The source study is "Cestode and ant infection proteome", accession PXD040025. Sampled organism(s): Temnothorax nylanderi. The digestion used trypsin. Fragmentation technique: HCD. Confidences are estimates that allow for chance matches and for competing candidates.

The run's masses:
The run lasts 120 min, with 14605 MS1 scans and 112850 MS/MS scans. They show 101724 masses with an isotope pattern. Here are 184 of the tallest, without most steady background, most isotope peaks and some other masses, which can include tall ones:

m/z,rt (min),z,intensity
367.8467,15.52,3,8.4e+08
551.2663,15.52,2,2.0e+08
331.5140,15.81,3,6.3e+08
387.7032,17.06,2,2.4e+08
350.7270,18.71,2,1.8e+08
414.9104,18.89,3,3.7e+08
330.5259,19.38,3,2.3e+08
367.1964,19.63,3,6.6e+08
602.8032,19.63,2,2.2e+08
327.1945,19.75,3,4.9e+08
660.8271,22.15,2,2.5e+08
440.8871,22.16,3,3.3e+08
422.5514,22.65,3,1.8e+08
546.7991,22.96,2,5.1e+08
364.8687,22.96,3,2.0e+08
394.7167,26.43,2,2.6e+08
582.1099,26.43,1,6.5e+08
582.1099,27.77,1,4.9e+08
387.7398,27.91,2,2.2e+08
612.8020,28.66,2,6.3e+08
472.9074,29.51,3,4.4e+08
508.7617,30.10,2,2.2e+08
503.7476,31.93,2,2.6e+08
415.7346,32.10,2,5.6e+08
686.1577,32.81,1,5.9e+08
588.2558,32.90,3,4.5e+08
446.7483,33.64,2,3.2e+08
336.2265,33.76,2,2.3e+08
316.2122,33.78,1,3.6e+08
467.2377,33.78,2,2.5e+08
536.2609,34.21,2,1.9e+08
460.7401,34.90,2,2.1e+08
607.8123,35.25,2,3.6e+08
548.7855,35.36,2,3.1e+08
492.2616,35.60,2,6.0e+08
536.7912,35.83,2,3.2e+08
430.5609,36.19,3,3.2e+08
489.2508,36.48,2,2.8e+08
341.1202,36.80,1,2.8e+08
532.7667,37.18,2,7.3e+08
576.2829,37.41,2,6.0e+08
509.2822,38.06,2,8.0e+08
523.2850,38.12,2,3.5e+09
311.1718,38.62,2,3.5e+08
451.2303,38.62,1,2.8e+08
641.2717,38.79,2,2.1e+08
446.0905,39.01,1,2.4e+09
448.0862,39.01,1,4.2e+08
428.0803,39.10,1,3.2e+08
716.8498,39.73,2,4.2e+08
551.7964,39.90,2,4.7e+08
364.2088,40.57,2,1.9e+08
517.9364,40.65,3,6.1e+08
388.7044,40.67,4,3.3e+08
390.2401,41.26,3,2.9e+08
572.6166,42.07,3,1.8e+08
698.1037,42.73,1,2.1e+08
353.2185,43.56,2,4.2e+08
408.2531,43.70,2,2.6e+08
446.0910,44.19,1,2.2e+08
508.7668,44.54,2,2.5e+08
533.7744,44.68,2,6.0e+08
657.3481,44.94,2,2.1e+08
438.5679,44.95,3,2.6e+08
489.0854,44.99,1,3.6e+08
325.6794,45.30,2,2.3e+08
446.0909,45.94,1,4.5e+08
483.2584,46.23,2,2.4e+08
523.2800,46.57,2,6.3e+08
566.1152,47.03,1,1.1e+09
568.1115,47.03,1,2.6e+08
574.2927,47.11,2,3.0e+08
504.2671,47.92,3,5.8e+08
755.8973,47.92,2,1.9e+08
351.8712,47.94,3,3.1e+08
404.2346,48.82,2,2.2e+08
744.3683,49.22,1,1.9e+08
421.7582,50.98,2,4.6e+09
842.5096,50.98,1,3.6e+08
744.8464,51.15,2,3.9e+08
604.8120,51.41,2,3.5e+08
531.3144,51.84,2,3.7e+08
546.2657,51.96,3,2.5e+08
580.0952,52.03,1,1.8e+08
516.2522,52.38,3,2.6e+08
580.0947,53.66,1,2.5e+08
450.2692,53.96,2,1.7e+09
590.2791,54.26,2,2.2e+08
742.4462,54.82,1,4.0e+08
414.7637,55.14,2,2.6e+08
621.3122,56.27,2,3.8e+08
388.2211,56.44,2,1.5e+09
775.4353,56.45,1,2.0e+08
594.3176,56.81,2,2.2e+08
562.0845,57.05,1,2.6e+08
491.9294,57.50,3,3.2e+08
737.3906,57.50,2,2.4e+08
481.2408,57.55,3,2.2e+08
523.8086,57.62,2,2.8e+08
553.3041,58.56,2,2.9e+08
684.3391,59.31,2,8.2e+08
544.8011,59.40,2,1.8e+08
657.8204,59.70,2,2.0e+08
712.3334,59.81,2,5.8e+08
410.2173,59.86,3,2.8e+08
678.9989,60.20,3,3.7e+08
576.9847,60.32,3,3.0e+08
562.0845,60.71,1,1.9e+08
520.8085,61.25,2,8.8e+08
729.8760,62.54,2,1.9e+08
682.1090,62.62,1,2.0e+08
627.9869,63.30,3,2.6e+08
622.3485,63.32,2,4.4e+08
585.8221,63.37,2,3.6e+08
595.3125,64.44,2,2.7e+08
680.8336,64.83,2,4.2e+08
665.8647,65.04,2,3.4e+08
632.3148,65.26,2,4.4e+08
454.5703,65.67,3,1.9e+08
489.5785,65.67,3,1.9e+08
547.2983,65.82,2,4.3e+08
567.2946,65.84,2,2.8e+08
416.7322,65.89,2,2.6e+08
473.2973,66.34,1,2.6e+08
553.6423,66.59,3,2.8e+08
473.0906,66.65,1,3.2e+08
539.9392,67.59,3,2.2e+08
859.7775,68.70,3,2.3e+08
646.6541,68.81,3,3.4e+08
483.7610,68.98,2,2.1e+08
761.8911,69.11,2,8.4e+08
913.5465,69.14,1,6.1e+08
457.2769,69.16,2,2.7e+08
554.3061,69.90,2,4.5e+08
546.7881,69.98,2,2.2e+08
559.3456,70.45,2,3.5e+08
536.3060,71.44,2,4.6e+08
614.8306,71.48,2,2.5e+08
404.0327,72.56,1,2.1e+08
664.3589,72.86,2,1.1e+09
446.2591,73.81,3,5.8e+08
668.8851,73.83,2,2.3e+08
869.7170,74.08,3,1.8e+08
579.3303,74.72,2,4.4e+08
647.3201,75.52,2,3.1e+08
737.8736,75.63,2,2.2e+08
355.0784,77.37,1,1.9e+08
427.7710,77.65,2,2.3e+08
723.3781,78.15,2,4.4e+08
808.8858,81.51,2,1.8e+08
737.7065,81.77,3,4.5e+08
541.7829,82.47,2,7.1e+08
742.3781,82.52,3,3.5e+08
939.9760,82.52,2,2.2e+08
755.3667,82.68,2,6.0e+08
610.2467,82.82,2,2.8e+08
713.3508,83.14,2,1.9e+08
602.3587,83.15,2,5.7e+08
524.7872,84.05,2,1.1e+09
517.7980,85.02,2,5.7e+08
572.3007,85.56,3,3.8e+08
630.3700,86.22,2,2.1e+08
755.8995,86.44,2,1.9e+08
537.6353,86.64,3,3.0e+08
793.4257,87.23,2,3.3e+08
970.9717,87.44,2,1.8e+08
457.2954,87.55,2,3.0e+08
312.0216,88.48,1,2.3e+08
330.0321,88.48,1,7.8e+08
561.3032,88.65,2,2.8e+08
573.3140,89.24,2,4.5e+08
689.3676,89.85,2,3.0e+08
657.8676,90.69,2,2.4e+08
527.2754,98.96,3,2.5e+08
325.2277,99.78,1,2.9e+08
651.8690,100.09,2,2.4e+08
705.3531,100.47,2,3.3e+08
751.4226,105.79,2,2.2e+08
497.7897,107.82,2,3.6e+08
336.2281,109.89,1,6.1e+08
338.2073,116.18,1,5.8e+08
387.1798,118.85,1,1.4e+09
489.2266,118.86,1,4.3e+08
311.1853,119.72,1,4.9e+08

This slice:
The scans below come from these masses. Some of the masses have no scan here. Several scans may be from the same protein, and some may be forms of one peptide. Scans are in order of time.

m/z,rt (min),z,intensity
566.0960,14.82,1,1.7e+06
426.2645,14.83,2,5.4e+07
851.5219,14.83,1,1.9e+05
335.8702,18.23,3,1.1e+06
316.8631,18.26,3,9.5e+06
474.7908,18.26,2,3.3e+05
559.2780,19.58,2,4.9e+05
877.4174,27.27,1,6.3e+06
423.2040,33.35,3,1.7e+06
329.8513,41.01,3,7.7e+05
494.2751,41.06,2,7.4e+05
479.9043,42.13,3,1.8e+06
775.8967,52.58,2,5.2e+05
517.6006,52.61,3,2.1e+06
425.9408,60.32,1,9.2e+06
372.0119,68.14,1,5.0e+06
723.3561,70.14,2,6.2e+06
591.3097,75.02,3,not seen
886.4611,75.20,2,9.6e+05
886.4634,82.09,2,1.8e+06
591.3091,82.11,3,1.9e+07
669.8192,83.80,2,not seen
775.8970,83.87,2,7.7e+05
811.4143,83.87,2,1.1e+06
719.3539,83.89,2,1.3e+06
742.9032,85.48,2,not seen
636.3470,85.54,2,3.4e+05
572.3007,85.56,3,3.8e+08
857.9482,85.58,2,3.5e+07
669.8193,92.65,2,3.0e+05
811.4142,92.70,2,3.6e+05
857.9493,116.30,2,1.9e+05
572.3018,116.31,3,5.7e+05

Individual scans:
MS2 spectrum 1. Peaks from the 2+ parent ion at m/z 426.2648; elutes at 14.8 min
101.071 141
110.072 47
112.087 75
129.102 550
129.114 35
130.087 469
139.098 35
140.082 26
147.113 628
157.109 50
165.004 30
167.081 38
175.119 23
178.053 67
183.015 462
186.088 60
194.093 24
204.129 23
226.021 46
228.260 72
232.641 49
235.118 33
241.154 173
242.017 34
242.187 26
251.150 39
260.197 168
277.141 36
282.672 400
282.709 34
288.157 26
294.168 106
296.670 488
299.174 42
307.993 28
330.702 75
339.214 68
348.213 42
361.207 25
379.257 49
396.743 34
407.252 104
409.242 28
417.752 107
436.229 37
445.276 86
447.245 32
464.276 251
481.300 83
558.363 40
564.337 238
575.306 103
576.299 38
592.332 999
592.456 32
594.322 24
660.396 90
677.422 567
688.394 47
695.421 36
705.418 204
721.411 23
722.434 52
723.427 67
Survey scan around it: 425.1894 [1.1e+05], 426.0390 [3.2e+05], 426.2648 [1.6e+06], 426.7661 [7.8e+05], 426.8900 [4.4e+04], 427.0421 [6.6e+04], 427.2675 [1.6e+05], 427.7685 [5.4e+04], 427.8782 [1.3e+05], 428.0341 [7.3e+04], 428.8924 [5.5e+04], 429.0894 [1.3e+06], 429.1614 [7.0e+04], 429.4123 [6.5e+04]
Top hit: RHLGQIK
Reliability: almost certain
Annotated peaks:
147.113: y1
260.197: y2
445.276: y4
558.363: y5
695.421: y6
348.213: y6++
294.168: b2
407.252: b3
464.276: b4
232.641: b4++
592.332: b5
296.670: b5++
705.418: b6
129.102: y1-H2O
130.087: y1-NH3
242.187: y2-H2O
277.141: b2-NH3
447.245: b4-NH3
575.306: b5-NH3
288.157: b5-NH3++
688.394: b6-NH3
129.114: a1
379.257: a3
564.337: a5
677.422: a6
417.752: precursor-NH3++
186.088: int. GQ
251.150: int. HL
299.174: int. LGQ
436.229: int. HLGQ
101.071: Q immonium
110.072: H immonium
112.087: R-NH3 immonium

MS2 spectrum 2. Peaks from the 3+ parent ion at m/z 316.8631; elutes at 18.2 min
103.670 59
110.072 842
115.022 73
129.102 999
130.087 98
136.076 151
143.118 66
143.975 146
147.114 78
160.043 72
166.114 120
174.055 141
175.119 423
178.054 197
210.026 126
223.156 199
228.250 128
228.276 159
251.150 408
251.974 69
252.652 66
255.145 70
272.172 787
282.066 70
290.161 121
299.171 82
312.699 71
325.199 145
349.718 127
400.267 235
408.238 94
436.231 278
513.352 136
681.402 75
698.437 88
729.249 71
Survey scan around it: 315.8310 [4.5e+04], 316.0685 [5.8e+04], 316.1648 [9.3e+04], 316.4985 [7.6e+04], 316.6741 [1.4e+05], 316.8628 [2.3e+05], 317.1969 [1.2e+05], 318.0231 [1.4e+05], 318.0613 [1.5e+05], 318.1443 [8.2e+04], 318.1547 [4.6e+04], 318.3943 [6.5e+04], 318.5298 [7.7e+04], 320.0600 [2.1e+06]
Top hit: HLGQIKPR
Reliability: almost certain
Annotated peaks:
175.119: y1
272.172: y2
400.267: y3
513.352: y4
698.437: y6
349.718: y6++
251.150: b2
436.231: b4
255.145: y2-NH3
312.699: y5-NH3++
681.402: y6-NH3
290.161: b3-H2O
223.156: a2
408.238: a4
299.171: int. LGQ
110.072: H immonium

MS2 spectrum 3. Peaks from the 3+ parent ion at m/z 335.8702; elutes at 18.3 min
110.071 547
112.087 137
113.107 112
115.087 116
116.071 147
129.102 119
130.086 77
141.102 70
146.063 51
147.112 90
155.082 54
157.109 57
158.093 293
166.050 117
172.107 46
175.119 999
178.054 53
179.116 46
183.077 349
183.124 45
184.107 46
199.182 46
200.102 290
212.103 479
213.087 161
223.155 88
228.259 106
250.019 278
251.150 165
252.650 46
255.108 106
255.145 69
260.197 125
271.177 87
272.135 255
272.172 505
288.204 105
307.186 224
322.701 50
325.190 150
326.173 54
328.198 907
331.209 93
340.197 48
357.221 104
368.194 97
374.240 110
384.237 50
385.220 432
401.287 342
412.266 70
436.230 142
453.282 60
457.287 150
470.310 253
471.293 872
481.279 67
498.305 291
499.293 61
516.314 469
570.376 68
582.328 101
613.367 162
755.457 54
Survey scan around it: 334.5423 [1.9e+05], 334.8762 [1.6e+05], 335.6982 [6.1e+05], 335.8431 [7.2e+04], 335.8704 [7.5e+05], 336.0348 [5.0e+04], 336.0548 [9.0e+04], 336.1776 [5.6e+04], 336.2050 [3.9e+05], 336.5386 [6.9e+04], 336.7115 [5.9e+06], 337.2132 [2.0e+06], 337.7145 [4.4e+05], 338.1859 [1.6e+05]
Relative to scan 2, the neutral mass is about 57.02 Da heavier. Recurring here: scan 2's b2, b4, y1 and y2. Shifted by that mass: scan 2's y3 to 457.287, y4 to 570.376, y6 to 755.457.
Top hit: HLGQIK[+57.0215]PR
Reliability: highly likely
Annotated peaks:
175.119: y1
272.172: y2
457.287: y3
570.376: y4
755.457: y6
251.150: b2
436.230: b4
157.109: y1-H2O
158.093: y1-NH3
255.145: y2-NH3
223.155: a2
110.071: H immonium
112.087: R-NH3 immonium

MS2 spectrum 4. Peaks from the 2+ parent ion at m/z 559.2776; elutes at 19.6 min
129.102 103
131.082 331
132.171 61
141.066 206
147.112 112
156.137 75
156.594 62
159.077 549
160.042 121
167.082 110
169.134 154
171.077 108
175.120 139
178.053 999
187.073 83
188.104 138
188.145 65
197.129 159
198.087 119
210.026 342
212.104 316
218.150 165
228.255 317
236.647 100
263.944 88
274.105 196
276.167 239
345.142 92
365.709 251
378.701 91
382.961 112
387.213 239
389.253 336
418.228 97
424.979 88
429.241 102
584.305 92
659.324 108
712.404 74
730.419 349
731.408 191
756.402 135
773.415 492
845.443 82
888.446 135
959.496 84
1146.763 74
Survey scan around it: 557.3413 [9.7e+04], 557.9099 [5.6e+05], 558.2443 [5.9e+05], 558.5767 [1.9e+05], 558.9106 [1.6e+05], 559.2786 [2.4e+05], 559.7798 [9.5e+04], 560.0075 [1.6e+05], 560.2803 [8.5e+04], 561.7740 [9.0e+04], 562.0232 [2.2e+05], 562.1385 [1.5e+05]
Top hit: ASADPSK[+43.0058]AEAK
Reliability: highly likely
Annotated peaks:
147.112: y1
218.150: y2
418.228: y4
773.415: y7
387.213: y7++
888.446: y8
959.496: y9
159.077: b2
345.142: b4
129.102: y1-H2O
756.402: y7-NH3
378.701: y7-NH3++
141.066: b2-H2O
212.104: b3-H2O
131.082: a2
274.105: int. SAD

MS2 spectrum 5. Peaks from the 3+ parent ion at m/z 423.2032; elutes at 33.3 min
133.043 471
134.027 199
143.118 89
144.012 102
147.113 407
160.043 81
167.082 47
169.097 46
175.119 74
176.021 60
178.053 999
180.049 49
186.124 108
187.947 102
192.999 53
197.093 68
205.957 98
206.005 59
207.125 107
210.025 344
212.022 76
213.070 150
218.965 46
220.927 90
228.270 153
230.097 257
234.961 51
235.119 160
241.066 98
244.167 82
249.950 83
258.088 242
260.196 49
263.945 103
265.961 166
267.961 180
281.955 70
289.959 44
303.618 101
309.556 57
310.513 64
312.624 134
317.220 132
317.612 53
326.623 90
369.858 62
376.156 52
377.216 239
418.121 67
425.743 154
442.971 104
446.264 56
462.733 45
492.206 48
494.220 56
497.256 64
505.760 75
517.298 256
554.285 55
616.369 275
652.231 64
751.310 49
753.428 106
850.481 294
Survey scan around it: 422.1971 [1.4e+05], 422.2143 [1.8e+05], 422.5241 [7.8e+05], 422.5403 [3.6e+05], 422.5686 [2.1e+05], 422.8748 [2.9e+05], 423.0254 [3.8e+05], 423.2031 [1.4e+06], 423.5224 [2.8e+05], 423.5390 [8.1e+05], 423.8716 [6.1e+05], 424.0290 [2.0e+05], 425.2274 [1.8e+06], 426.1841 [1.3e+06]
Top hit: C[+57.0215]PC[+57.0215]PHVAEGLK
Reliability: almost certain
Annotated peaks:
147.113: y1
260.196: y2
317.220: y3
446.264: y4
517.298: y5
616.369: y6
753.428: y7
377.216: y7++
850.481: y8
425.743: y8++
505.760: y9++
554.285: y10++
369.858: y10+++
258.088: b2
418.121: b3
652.231: b5
326.623: b5++
751.310: b6
376.156: b6++
317.612: b5-H2O++
133.043: a1
230.097: a2
207.125: int. PH-CO
235.119: int. PH
492.206: int. PC[+57.0215]PH
494.220: int. C[+57.0215]PHV

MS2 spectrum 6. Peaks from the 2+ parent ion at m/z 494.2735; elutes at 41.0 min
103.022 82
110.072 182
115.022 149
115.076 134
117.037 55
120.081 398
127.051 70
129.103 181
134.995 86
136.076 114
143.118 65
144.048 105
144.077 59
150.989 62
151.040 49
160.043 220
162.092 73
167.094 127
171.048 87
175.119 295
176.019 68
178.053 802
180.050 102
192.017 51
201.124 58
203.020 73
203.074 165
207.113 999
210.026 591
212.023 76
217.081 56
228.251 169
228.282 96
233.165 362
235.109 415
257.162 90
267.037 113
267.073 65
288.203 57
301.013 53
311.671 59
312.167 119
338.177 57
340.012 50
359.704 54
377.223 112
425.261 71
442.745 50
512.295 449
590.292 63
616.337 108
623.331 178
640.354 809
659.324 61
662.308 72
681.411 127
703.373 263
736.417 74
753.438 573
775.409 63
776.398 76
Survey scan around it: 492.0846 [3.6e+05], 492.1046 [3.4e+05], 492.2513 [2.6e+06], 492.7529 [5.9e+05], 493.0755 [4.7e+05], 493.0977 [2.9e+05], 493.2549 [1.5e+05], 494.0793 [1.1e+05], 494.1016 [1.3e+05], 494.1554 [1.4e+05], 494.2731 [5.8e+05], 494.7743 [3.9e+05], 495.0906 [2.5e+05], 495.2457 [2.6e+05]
Top hit: SFIQSHLR
Reliability: almost certain
Annotated peaks:
175.119: y1
288.203: y2
425.261: y3
512.295: y4
640.354: y5
753.438: y6
377.223: y6++
235.109: b2
623.331: y5-NH3
312.167: y5-NH3++
736.417: y6-NH3
207.113: a2
110.072: H immonium
120.081: F immonium

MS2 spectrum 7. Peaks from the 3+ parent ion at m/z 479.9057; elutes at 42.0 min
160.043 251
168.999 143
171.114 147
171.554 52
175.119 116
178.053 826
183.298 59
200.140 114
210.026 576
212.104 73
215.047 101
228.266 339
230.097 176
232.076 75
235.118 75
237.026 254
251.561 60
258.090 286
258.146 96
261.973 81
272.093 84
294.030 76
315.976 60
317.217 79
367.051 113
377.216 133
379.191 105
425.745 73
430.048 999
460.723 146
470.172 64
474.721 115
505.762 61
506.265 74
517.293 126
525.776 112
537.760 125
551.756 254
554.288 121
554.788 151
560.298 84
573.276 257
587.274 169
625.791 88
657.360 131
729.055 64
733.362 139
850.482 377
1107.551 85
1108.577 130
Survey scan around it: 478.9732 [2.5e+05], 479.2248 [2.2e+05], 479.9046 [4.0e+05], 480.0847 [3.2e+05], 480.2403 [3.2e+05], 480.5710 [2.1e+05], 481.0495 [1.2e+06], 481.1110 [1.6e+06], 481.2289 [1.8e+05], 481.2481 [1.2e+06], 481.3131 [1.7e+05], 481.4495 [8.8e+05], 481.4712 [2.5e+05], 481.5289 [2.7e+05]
Relative to scan 5, the neutral mass is about 170.11 Da heavier. Recurring here: scan 5's y3, y5, y7++, y8, y8++, y9++ and y10++.
Top hit: VAC[+57.0215]PC[+57.0215]PHVAEGLK
Reliability: almost certain
Annotated peaks:
317.217: y3
517.293: y5
377.216: y7++
850.482: y8
425.745: y8++
505.762: y9++
1107.551: y10
554.288: y10++
171.114: b2
625.791: y11-NH3++
506.265: y9++ isotope
554.788: y10++ isotope

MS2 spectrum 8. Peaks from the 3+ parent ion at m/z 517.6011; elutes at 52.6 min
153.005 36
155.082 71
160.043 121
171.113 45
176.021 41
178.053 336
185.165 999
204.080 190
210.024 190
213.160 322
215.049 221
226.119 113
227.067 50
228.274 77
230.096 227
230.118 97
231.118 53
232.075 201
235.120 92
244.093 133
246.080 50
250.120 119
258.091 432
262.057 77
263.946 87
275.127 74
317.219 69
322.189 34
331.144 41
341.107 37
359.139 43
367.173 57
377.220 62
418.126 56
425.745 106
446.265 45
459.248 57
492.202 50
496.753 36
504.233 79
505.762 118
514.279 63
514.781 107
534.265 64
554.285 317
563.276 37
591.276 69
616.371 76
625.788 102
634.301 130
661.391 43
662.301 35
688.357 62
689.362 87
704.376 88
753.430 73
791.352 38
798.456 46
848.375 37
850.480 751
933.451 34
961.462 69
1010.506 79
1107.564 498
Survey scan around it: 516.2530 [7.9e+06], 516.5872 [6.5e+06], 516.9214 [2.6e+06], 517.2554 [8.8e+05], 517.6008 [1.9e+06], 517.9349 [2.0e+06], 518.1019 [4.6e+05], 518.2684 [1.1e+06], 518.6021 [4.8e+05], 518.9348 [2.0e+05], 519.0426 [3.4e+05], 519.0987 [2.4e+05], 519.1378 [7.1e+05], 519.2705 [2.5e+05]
Against scan 7, this peptide measures about 113.09 Da heavier. Recurring here: scan 7's y3, y7++, y8, y8++, y9++, y10 and y10++.
Top hit: LVAC[+57.0215]PC[+57.0215]PHVAEGLK
Reliability: almost certain
Annotated peaks:
317.219: y3
446.265: y4
616.371: y6
753.430: y7
377.220: y7++
850.480: y8
425.745: y8++
1010.506: y9
505.762: y9++
1107.564: y10
554.285: y10++
634.301: y11++
213.160: b2
496.753: y9-H2O++
625.788: y11-NH3++
185.165: a2
171.113: int. VA
204.080: int. AC[+57.0215]-CO
230.096: int. C[+57.0215]P-CO
232.075: int. AC[+57.0215]
235.120: int. PH
258.091: int. C[+57.0215]P
331.144: int. VAC[+57.0215]
492.202: int. PC[+57.0215]PH
534.265: int. PHVAE
591.276: int. PC[+57.0215]PHV

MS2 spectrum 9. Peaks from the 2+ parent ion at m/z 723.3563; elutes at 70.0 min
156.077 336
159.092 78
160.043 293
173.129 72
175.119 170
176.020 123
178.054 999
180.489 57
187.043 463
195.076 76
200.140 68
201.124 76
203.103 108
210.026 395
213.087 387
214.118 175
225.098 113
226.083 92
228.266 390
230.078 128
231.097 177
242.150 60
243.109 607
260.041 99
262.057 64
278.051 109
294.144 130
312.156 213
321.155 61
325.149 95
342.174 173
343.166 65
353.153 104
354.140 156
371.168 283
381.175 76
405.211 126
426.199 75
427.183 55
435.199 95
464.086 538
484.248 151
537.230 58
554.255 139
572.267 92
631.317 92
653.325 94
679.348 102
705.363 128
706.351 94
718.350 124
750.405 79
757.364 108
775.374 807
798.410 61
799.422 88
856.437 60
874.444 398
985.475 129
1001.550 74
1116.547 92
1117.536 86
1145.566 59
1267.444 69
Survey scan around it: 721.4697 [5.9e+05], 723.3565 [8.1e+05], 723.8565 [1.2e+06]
Top hit: ETVNQVGSFIQSH
Reliability: almost certain
Annotated peaks:
156.077: y1
243.109: y2
371.168: y3
484.248: y4
631.317: y5
718.350: y6
775.374: y7
874.444: y8
1116.547: y10
231.097: b2
572.267: b5
225.098: y2-H2O
353.153: y3-H2O
354.140: y3-NH3
757.364: y7-H2O
856.437: y8-H2O
985.475: y9-NH3
213.087: b2-H2O
312.156: b3-H2O
426.199: b4-H2O
427.183: b4-NH3
554.255: b5-H2O
653.325: b6-H2O
203.103: a2
173.129: int. TV-CO
201.124: int. TV
214.118: int. VN
242.150: int. IQ
405.211: int. GSFI

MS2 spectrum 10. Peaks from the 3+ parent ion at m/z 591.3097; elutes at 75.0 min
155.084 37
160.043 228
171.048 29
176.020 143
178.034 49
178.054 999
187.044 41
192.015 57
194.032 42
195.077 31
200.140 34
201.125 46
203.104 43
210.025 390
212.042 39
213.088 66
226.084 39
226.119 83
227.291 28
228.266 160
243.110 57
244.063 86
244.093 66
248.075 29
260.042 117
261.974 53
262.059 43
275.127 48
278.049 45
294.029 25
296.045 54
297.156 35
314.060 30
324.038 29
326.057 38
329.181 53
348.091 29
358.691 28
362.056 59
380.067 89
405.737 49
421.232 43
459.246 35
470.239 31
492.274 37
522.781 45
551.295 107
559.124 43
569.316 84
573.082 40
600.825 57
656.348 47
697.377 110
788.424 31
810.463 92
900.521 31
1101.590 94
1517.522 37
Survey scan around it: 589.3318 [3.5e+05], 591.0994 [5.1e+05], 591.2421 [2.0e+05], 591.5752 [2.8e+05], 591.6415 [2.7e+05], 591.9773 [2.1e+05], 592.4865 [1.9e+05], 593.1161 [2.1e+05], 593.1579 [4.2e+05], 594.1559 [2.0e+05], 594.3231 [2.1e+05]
Top hit: ETVNQVGSFIQSH[+57.0215]LR
Reliability: less likely
Annotated peaks:
569.316: y4
697.377: y5
810.463: y6
405.737: y6++
522.781: y8++
1101.590: y9
551.295: y9++
600.825: y10++
656.348: y11-NH3++
213.088: b2-H2O
203.104: a2

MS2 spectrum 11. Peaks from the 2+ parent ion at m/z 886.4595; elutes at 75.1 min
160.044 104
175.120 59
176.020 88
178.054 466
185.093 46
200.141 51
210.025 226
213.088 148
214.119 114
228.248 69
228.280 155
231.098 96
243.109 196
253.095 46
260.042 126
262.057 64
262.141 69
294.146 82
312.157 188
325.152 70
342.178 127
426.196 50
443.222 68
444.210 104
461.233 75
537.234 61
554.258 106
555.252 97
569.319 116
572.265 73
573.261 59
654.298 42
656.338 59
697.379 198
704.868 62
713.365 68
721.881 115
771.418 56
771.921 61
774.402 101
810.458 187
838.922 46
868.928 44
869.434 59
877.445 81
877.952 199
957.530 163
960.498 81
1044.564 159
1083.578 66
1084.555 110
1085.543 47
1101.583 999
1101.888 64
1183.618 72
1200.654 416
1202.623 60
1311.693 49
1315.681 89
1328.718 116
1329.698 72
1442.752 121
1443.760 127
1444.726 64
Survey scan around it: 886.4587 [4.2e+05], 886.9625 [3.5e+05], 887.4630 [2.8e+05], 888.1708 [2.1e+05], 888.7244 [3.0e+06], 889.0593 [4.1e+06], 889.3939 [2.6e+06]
Compared with scan 9, this peptide measures about 326.21 Da heavier. Recurring here: scan 9's b2 and b5. Moved by the same mass: scan 9's y2 to 569.319 (y4 here), y3 to 697.379 (y5 here), y4 to 810.458 (y6 here), y5 to 957.530 (y7 here), y6 to 1044.564 (y8 here).
Top hit: ETVNQVGSFIQSH[+57.0215]LR
Reliability: more likely than not
Annotated peaks:
175.120: y1
569.319: y4
697.379: y5
810.458: y6
957.530: y7
1044.564: y8
1101.583: y9
1200.654: y10
1328.718: y11
1442.752: y12
721.881: y12++
771.418: y13++
231.098: b2
444.210: b4
572.265: b5
1083.578: y9-H2O
1084.555: y9-NH3
1183.618: y10-NH3
1311.693: y11-NH3
656.338: y11-NH3++
713.365: y12-NH3++
213.088: b2-H2O
312.157: b3-H2O
426.196: b4-H2O
554.258: b5-H2O
877.445: precursor-H2O++
877.952: precursor-NH3++
214.119: int. VN
243.109: int. NQ
342.178: int. VNQ
771.921: y13++ isotope
1443.760: y12 isotope

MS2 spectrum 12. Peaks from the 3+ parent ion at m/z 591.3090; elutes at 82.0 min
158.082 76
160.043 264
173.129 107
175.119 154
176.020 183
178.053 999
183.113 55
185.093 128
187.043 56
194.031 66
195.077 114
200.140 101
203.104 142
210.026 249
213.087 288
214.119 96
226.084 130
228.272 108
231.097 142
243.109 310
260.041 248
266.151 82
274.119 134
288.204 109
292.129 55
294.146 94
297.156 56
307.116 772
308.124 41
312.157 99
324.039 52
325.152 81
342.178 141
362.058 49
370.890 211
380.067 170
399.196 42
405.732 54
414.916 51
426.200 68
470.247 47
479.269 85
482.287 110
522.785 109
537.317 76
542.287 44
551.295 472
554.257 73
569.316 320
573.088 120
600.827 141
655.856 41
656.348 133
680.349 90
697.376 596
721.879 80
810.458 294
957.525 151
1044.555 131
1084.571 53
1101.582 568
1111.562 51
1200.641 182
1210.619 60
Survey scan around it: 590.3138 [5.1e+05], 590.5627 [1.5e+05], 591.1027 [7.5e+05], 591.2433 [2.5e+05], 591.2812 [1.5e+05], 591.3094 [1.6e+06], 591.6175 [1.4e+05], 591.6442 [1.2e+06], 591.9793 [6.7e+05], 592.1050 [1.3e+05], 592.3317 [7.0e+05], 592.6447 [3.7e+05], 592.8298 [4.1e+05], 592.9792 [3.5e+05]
Compared with scan 9, the neutral mass is about 326.21 Da heavier. Recurring here: scan 9's b2. Moved by the same mass: that scan's y1 to 482.287 (y3 here), y2 to 569.316 (y4 here), y3 to 697.376 (y5 here), y4 to 810.458 (y6 here), y5 to 957.525 (y7 here).
Top hit: ETVNQVGSFIQSH[+57.0215]LR
Reliability: highly likely
Annotated peaks:
175.119: y1
288.204: y2
482.287: y3
569.316: y4
697.376: y5
810.458: y6
405.732: y6++
957.525: y7
479.269: y7++
1044.555: y8
522.785: y8++
1101.582: y9
551.295: y9++
1200.641: y10
600.827: y10++
721.879: y12++
231.097: b2
680.349: y5-NH3
542.287: y9-H2O++
655.856: y11-H2O++
656.348: y11-NH3++
213.087: b2-H2O
312.157: b3-H2O
426.200: b4-H2O
554.257: b5-H2O
203.104: a2
214.119: int. VN
243.109: int. NQ
274.119: int. GSF-H2O
292.129: int. GSF
342.178: int. VNQ

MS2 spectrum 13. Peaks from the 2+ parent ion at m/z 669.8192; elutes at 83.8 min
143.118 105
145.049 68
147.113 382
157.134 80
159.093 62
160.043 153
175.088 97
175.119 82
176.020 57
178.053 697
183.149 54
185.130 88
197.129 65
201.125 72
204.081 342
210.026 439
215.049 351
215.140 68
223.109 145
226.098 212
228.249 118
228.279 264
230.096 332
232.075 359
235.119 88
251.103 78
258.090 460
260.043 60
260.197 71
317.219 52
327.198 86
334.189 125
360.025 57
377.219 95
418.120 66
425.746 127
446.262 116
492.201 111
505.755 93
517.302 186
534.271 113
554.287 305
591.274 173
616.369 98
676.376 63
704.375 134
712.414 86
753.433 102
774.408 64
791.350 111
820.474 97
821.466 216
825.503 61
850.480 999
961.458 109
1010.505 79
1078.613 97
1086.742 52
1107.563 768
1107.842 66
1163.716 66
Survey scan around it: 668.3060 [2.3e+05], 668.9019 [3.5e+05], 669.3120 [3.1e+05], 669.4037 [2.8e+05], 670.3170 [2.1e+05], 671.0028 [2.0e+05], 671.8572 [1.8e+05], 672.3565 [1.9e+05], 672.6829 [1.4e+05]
Against scan 5, this peptide measures about 71.04 Da heavier. The peaks in common include scan 5's y5, y6, y7, y7++, y8, y8++, y9++ and y10++.
Top hit: AC[+57.0215]PC[+57.0215]PHVAEGLK
Reliability: almost certain
Annotated peaks:
147.113: y1
260.197: y2
317.219: y3
446.262: y4
517.302: y5
616.369: y6
753.433: y7
377.219: y7++
850.480: y8
425.746: y8++
1010.505: y9
505.755: y9++
1107.563: y10
554.287: y10++
232.075: b2
204.081: a2
230.096: int. C[+57.0215]P-CO
235.119: int. PH
258.090: int. C[+57.0215]P
334.189: int. PHV
418.120: int. C[+57.0215]PC[+57.0215]
492.201: int. PC[+57.0215]PH
534.271: int. PHVAE
591.274: int. PC[+57.0215]PHV

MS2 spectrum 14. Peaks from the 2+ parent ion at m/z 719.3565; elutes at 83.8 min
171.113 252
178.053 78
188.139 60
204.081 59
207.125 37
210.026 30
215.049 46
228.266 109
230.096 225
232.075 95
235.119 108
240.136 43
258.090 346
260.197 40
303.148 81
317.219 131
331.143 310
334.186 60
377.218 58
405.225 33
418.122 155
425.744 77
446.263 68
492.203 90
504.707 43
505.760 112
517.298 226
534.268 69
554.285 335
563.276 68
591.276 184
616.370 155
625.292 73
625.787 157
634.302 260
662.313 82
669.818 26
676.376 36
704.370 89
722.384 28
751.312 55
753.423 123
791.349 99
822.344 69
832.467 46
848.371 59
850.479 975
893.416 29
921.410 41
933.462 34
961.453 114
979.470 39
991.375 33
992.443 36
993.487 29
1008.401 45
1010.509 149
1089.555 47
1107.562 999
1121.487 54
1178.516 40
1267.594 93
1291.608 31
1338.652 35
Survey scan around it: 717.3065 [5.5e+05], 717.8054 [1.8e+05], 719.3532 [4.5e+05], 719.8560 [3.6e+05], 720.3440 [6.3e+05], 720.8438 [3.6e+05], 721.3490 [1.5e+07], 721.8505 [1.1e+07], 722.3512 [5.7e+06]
The same neutral mass as scan 7, at another charge, but 42 min later. Recurring here: that scan's y3, y5, y7++, y8, y8++, y9++, y10 and y10++.
Top hit: VAC[+57.0215]PC[+57.0215]PHVAEGLK
Reliability: almost certain
Annotated peaks:
260.197: y2
317.219: y3
446.263: y4
517.298: y5
616.370: y6
753.423: y7
377.218: y7++
850.479: y8
425.744: y8++
1010.509: y9
505.760: y9++
1107.562: y10
554.285: y10++
1267.594: y11
634.302: y11++
669.818: y12++
171.113: b2
331.143: b3
822.344: b7
921.410: b8
992.443: b9
1121.487: b10
1178.516: b11
1291.608: b12
832.467: y8-H2O
993.487: y9-NH3
1089.555: y10-H2O
625.292: y11-H2O++
625.787: y11-NH3++
303.148: a3
893.416: a8
204.081: int. AC[+57.0215]-CO
207.125: int. PH-CO
230.096: int. C[+57.0215]P-CO
232.075: int. AC[+57.0215]
235.119: int. PH
258.090: int. C[+57.0215]P
334.186: int. PHV
405.225: int. PHVA
418.122: int. C[+57.0215]PC[+57.0215]
492.203: int. PC[+57.0215]PH
534.268: int. PHVAE
662.313: int. PC[+57.0215]PHVA

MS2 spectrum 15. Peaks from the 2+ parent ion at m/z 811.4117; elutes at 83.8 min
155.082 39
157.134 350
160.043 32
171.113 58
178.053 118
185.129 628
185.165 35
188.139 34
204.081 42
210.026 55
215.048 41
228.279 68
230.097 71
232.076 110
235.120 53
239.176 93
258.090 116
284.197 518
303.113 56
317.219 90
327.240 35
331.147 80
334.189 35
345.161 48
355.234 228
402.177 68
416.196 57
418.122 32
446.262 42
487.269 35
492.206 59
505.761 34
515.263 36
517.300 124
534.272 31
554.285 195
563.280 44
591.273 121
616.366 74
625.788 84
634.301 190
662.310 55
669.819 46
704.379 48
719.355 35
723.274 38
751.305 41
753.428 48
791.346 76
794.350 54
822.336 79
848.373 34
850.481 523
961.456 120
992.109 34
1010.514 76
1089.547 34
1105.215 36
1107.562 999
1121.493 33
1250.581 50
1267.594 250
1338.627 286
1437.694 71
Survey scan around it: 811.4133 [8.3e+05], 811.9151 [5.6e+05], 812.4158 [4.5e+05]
Against scan 8, the neutral mass is about 71.03 Da heavier. Shared peaks include that scan's y6, y7, y8, y9, y9++, y10, y10++ and y11++.
Top hit: ALVAC[+57.0215]PC[+57.0215]PHVAEGLK
Reliability: almost certain
Annotated peaks:
317.219: y3
446.262: y4
517.300: y5
616.366: y6
753.428: y7
850.481: y8
1010.514: y9
505.761: y9++
1107.562: y10
554.285: y10++
1267.594: y11
634.301: y11++
1338.627: y12
669.819: y12++
1437.694: y13
719.355: y13++
185.129: b2
284.197: b3
355.234: b4
515.263: b5
1089.547: y10-H2O
1250.581: y11-NH3
625.788: y11-NH3++
157.134: a2
327.240: a4
487.269: a5
171.113: int. VA
204.081: int. AC[+57.0215]-CO
230.097: int. C[+57.0215]P-CO
232.076: int. AC[+57.0215]
235.120: int. PH
258.090: int. C[+57.0215]P
331.147: int. VAC[+57.0215]
334.189: int. PHV
418.122: int. C[+57.0215]PC[+57.0215]
492.206: int. PC[+57.0215]PH
591.273: int. PC[+57.0215]PHV
662.310: int. PC[+57.0215]PHVA

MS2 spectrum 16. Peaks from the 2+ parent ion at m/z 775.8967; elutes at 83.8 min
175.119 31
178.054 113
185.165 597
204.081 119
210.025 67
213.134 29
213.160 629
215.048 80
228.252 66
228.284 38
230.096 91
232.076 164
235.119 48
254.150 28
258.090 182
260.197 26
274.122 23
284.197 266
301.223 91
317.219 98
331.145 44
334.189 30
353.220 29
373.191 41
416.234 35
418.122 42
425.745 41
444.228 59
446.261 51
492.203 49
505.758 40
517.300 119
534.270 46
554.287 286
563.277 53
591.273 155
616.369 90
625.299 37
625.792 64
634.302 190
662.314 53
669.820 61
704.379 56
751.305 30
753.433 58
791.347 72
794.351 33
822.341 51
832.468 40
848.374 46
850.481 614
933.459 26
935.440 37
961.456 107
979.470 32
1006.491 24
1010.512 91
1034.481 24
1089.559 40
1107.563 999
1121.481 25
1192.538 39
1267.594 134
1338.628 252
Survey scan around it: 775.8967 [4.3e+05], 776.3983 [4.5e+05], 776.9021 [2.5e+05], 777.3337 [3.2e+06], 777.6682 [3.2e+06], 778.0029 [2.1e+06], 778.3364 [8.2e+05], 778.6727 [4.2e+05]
The same neutral mass as scan 8, at another charge, but 31 min later. Shared peaks include scan 8's y7, y8, y8++, y9, y9++, y10, y10++ and y11++.
Top hit: LVAC[+57.0215]PC[+57.0215]PHVAEGLK
Reliability: almost certain
Annotated peaks:
260.197: y2
317.219: y3
446.261: y4
517.300: y5
616.369: y6
753.433: y7
850.481: y8
425.745: y8++
1010.512: y9
505.758: y9++
1107.563: y10
554.287: y10++
1267.594: y11
634.302: y11++
1338.628: y12
669.820: y12++
213.160: b2
284.197: b3
444.228: b4
832.468: y8-H2O
1089.559: y10-H2O
625.299: y11-H2O++
625.792: y11-NH3++
185.165: a2
416.234: a4
204.081: int. AC[+57.0215]-CO
230.096: int. C[+57.0215]P-CO
232.076: int. AC[+57.0215]
235.119: int. PH
258.090: int. C[+57.0215]P
331.145: int. VAC[+57.0215]
334.189: int. PHV
418.122: int. C[+57.0215]PC[+57.0215]
492.203: int. PC[+57.0215]PH
534.270: int. PHVAE
591.273: int. PC[+57.0215]PHV
662.314: int. PC[+57.0215]PHVA

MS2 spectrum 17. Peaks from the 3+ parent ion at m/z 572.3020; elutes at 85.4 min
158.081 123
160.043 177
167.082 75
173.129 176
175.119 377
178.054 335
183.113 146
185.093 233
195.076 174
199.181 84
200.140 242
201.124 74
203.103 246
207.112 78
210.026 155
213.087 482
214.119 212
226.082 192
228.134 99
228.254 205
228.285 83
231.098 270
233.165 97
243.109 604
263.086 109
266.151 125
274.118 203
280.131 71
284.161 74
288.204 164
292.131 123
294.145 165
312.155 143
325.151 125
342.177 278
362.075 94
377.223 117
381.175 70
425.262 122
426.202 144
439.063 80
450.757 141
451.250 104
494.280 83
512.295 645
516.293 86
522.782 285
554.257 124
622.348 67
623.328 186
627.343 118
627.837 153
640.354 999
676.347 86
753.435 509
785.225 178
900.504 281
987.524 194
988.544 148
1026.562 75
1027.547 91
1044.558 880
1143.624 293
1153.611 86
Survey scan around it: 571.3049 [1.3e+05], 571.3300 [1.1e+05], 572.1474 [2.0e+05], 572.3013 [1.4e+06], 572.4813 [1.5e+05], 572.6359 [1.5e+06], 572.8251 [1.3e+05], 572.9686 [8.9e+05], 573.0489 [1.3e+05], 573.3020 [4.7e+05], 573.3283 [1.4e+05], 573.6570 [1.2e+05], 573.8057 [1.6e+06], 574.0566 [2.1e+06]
Compared with scan 12, the neutral mass is about 57.02 Da lighter. Recurring here: that scan's b2, y1 and y2. Shifted by that mass, divided by the ion's charge: that scan's y3 to 425.262, y4 to 512.295, y5 to 640.354, y6 to 753.435, y6++ to 377.223.
Top hit: ETVNQVGSFIQSHLR
Reliability: almost certain
Annotated peaks:
175.119: y1
288.204: y2
425.262: y3
512.295: y4
640.354: y5
753.435: y6
377.223: y6++
900.504: y7
450.757: y7++
987.524: y8
494.280: y8++
1044.558: y9
522.782: y9++
1143.624: y10
231.098: b2
622.348: y5-H2O
623.328: y5-NH3
1026.562: y9-H2O
1027.547: y9-NH3
627.343: y11-H2O++
627.837: y11-NH3++
213.087: b2-H2O
312.155: b3-H2O
426.202: b4-H2O
554.257: b5-H2O
203.103: a2
173.129: int. TV-CO
183.113: int. TV-H2O
200.140: int. QV-CO
201.124: int. TV
214.119: int. VN
228.134: int. QV
243.109: int. NQ
274.118: int. GSF-H2O
292.131: int. GSF
342.177: int. VNQ

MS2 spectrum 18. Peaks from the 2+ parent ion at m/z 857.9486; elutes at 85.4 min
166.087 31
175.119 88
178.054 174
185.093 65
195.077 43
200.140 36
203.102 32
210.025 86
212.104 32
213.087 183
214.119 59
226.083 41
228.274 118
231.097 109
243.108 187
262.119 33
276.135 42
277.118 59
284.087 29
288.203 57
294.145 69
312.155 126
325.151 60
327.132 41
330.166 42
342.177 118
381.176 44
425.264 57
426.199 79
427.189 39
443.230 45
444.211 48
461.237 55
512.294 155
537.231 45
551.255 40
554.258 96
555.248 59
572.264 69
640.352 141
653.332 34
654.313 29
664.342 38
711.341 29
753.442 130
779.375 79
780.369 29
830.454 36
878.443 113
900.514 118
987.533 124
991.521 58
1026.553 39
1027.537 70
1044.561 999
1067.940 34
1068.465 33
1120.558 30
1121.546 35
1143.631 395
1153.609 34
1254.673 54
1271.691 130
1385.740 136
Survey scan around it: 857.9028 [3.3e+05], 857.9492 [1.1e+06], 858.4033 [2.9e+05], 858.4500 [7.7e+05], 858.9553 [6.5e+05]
The same neutral mass as scan 17, at another charge and at about the same time. Recurring here: that scan's y3, y4, y5, y6, y7, y8, y9 and y10.
Top hit: ETVNQVGSFIQSHLR
Reliability: almost certain
Annotated peaks:
175.119: y1
288.203: y2
425.264: y3
512.294: y4
640.352: y5
753.442: y6
900.514: y7
987.533: y8
1044.561: y9
1143.631: y10
1271.691: y11
1385.740: y12
231.097: b2
330.166: b3
444.211: b4
572.264: b5
1026.553: y9-H2O
1027.537: y9-NH3
1254.673: y11-NH3
213.087: b2-H2O
312.155: b3-H2O
426.199: b4-H2O
427.189: b4-NH3
554.258: b5-H2O
555.248: b5-NH3
653.332: b6-H2O
654.313: b6-NH3
711.341: b7-NH3
203.102: a2
214.119: int. VN
243.108: int. NQ
342.177: int. VNQ

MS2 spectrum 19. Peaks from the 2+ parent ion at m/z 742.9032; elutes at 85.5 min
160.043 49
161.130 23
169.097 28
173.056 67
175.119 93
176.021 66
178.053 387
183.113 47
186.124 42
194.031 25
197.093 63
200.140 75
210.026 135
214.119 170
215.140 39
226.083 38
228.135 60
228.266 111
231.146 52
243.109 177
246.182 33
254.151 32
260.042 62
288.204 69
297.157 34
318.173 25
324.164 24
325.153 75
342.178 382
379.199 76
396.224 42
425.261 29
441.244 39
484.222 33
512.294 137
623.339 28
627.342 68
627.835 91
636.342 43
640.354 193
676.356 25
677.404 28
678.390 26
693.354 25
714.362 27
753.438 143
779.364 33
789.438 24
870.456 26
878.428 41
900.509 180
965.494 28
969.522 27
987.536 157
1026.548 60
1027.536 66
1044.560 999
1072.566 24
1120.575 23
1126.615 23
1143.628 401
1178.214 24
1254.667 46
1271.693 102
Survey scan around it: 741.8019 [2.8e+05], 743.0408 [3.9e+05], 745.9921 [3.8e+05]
Relative to scan 18, the neutral mass is about 230.09 Da lighter. Recurring here: that scan's y4, y5, y6, y7, y8, y9, y10 and y11. Moved by the same mass: that scan's b4 to 214.119 (b2 here), b5 to 342.178 (b3 here).
Top hit: VNQVGSFIQSHLR
Reliability: almost certain
Annotated peaks:
175.119: y1
288.204: y2
425.261: y3
512.294: y4
640.354: y5
753.438: y6
900.509: y7
987.536: y8
1044.560: y9
1143.628: y10
1271.693: y11
636.342: y11++
214.119: b2
342.178: b3
441.244: b4
969.522: y8-H2O
1026.548: y9-H2O
1027.536: y9-NH3
1254.667: y11-NH3
627.342: y11-H2O++
627.835: y11-NH3++
197.093: b2-NH3
324.164: b3-H2O
325.153: b3-NH3
714.362: b7-H2O
186.124: a2
200.140: int. QV-CO
228.135: int. QV
243.109: int. NQ

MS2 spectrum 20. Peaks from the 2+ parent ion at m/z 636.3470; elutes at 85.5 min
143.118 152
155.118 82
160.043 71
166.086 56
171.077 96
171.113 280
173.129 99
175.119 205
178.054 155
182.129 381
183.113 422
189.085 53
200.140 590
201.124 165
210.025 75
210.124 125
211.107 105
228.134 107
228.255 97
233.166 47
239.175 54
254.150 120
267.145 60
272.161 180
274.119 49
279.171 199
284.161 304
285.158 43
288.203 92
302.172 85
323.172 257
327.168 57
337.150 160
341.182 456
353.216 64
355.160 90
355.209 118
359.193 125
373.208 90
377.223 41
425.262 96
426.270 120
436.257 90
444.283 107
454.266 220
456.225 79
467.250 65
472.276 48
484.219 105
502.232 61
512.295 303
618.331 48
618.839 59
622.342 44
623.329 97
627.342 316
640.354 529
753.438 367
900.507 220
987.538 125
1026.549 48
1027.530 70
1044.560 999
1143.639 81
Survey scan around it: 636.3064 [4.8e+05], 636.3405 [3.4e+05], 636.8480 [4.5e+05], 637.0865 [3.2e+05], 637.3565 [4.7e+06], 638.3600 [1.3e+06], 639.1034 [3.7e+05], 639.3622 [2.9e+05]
Compared with scan 19, this peptide measures about 213.11 Da lighter. The peaks in common include scan 19's y3, y4, y5, y6, y7, y8, y9 and y10. Shifted by that mass: that scan's b4 to 228.134 (b2 here).
Top hit: QVGSFIQSHLR
Reliability: almost certain
Annotated peaks:
175.119: y1
288.203: y2
425.262: y3
512.295: y4
640.354: y5
753.438: y6
377.223: y6++
900.507: y7
987.538: y8
1044.560: y9
1143.639: y10
228.134: b2
285.158: b3
622.342: y5-H2O
623.329: y5-NH3
1026.549: y9-H2O
1027.530: y9-NH3
210.124: b2-H2O
211.107: b2-NH3
267.145: b3-H2O
355.160: b4-NH3
502.232: b5-NH3
200.140: a2
627.342: precursor-H2O++

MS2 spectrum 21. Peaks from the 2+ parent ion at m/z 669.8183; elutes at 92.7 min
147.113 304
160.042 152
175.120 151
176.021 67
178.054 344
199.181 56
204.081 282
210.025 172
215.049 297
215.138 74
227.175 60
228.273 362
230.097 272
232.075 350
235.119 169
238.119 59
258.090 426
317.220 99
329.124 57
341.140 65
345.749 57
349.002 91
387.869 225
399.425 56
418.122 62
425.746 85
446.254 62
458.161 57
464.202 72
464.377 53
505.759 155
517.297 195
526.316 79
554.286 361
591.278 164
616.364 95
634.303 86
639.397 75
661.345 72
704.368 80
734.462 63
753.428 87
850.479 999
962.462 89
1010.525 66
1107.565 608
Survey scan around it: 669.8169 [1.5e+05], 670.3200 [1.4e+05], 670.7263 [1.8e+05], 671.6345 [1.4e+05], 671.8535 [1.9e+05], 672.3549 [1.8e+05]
Same precursor as scan 13, but 9 min later. Shared peaks include scan 13's y6, y7, y8, y8++, y9, y9++, y10 and y10++.
Top hit: AC[+57.0215]PC[+57.0215]PHVAEGLK
Reliability: almost certain
Annotated peaks:
147.113: y1
317.220: y3
517.297: y5
616.364: y6
753.428: y7
850.479: y8
425.746: y8++
1010.525: y9
505.759: y9++
1107.565: y10
554.286: y10++
634.303: y11++
232.075: b2
329.124: b3
204.081: a2
230.097: int. C[+57.0215]P-CO
235.119: int. PH
258.090: int. C[+57.0215]P
418.122: int. C[+57.0215]PC[+57.0215]

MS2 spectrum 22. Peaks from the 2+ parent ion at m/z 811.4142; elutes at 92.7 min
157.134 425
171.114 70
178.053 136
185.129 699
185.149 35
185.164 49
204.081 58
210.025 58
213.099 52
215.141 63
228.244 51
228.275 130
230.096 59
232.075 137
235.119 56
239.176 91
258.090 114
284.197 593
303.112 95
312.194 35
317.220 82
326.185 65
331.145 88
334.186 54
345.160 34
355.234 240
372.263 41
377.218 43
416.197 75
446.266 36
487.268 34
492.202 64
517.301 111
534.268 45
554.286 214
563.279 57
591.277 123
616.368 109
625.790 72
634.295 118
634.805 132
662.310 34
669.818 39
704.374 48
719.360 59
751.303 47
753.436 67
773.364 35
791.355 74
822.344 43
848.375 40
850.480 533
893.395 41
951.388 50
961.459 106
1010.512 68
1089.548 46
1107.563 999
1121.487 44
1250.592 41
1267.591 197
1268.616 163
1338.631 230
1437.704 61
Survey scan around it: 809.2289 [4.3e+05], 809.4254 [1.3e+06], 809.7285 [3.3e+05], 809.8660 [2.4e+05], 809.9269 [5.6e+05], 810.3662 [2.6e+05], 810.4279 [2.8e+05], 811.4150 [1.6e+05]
The same precursor as scan 15, but 9 min later. Shared peaks include scan 15's y10, y10++, y11, y11++, y12, y12++, y13 and y13++.
Top hit: ALVAC[+57.0215]PC[+57.0215]PHVAEGLK
Reliability: almost certain
Annotated peaks:
317.220: y3
446.266: y4
517.301: y5
616.368: y6
753.436: y7
377.218: y7++
850.480: y8
1010.512: y9
1107.563: y10
554.286: y10++
1267.591: y11
634.295: y11++
1338.631: y12
669.818: y12++
1437.704: y13
719.360: y13++
185.129: b2
284.197: b3
355.234: b4
1089.548: y10-H2O
625.790: y11-NH3++
157.134: a2
171.114: int. VA
204.081: int. AC[+57.0215]-CO
230.096: int. C[+57.0215]P-CO
232.075: int. AC[+57.0215]
235.119: int. PH
258.090: int. C[+57.0215]P
331.145: int. VAC[+57.0215]
334.186: int. PHV
492.202: int. PC[+57.0215]PH
534.268: int. PHVAE
591.277: int. PC[+57.0215]PHV
662.310: int. PC[+57.0215]PHVA

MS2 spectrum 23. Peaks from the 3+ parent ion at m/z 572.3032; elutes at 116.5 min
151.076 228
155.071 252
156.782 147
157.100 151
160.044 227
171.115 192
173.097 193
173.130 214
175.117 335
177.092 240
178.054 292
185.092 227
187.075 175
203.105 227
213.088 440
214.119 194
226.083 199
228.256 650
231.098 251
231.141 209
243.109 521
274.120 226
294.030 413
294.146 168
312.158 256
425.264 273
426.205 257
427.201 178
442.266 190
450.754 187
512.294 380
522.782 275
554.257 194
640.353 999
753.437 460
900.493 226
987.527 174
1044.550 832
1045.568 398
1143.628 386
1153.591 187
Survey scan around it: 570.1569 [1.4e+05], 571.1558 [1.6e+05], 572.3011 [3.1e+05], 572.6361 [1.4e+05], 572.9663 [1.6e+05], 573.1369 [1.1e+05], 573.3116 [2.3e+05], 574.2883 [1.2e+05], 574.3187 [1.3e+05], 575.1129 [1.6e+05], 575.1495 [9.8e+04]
Same precursor as scan 17, but 31 min later. The peaks in common include that scan's y5, y6, y7, y7++, y8, y9, y9++ and y10.
Top hit: ETVNQVGSFIQSHLR
Reliability: almost certain
Annotated peaks:
175.117: y1
425.264: y3
512.294: y4
640.353: y5
753.437: y6
900.493: y7
450.754: y7++
987.527: y8
1044.550: y9
522.782: y9++
1143.628: y10
231.098: b2
213.088: b2-H2O
312.158: b3-H2O
426.205: b4-H2O
554.257: b5-H2O
203.105: a2
214.119: int. VN
243.109: int. NQ

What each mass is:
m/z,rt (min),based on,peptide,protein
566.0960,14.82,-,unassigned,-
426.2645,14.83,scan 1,RHLGQIK,Apolipophorins (A0A4S2KSG0)
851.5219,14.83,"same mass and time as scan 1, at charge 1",RHLGQIK,Apolipophorins (A0A4S2KSG0)
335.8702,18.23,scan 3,HLGQIK[+57.0215]PR,Apolipophorins (A0A4S2KSG0)
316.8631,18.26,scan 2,HLGQIKPR,Apolipophorins (A0A4S2KSG0)
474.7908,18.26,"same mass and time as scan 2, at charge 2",HLGQIKPR,Apolipophorins (A0A4S2KSG0)
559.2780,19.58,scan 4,ASADPSK[+43.0058]AEAK,Apolipophorins (A0A4S2KSG0)
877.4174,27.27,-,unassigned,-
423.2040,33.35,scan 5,C[+57.0215]PC[+57.0215]PHVAEGLK,Apolipophorins (A0A4S2KSG0)
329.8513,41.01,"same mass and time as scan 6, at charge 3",SFIQSHLR,Apolipophorins (A0A4S2KSG0)
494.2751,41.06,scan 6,SFIQSHLR,Apolipophorins (A0A4S2KSG0)
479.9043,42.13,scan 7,VAC[+57.0215]PC[+57.0215]PHVAEGLK,Apolipophorins (A0A4S2KSG0)
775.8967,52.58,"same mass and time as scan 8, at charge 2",LVAC[+57.0215]PC[+57.0215]PHVAEGLK,Apolipophorins (A0A4S2KSG0)
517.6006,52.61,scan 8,LVAC[+57.0215]PC[+57.0215]PHVAEGLK,Apolipophorins (A0A4S2KSG0)
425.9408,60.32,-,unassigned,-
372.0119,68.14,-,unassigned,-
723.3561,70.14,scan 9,ETVNQVGSFIQSH,Apolipophorins (A0A4S2KSG0)
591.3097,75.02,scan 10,ETVNQVGSFIQSH[+57.0215]LR (only a guess),"Apolipophorins (A0A4S2KSG0), if the peptide is right"
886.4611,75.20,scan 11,ETVNQVGSFIQSH[+57.0215]LR (uncertain),"Apolipophorins (A0A4S2KSG0), if the peptide is right"
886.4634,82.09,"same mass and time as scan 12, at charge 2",ETVNQVGSFIQSH[+57.0215]LR,Apolipophorins (A0A4S2KSG0)
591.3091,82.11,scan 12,ETVNQVGSFIQSH[+57.0215]LR,Apolipophorins (A0A4S2KSG0)
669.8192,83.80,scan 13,AC[+57.0215]PC[+57.0215]PHVAEGLK,Apolipophorins (A0A4S2KSG0)
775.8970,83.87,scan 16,LVAC[+57.0215]PC[+57.0215]PHVAEGLK,Apolipophorins (A0A4S2KSG0)
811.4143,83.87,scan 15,ALVAC[+57.0215]PC[+57.0215]PHVAEGLK,Apolipophorins (A0A4S2KSG0)
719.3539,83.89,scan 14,VAC[+57.0215]PC[+57.0215]PHVAEGLK,Apolipophorins (A0A4S2KSG0)
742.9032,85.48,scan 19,VNQVGSFIQSHLR,Apolipophorins (A0A4S2KSG0)
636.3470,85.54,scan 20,QVGSFIQSHLR,Apolipophorins (A0A4S2KSG0)
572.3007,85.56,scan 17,ETVNQVGSFIQSHLR,Apolipophorins (A0A4S2KSG0)
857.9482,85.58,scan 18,ETVNQVGSFIQSHLR,Apolipophorins (A0A4S2KSG0)
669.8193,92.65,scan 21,AC[+57.0215]PC[+57.0215]PHVAEGLK,Apolipophorins (A0A4S2KSG0)
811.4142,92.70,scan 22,ALVAC[+57.0215]PC[+57.0215]PHVAEGLK,Apolipophorins (A0A4S2KSG0)
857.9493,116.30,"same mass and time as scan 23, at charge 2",ETVNQVGSFIQSHLR,Apolipophorins (A0A4S2KSG0)
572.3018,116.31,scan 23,ETVNQVGSFIQSHLR,Apolipophorins (A0A4S2KSG0)

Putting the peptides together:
- Scans 1, 2, 3, 4, 5, 6, 7, 8, 9, 12, 13, 14, 15, 16, 17, 18, 19, 20, 21, 22 and 23: 13 peptides of Apolipophorins (DBV15_00558, A0A4S2KSG0, Temnothorax longispinosus). These scans cover residues 593-607, 613-627 and 631-650 of its 3437 residues. Scans 10 and 11 may belong here too.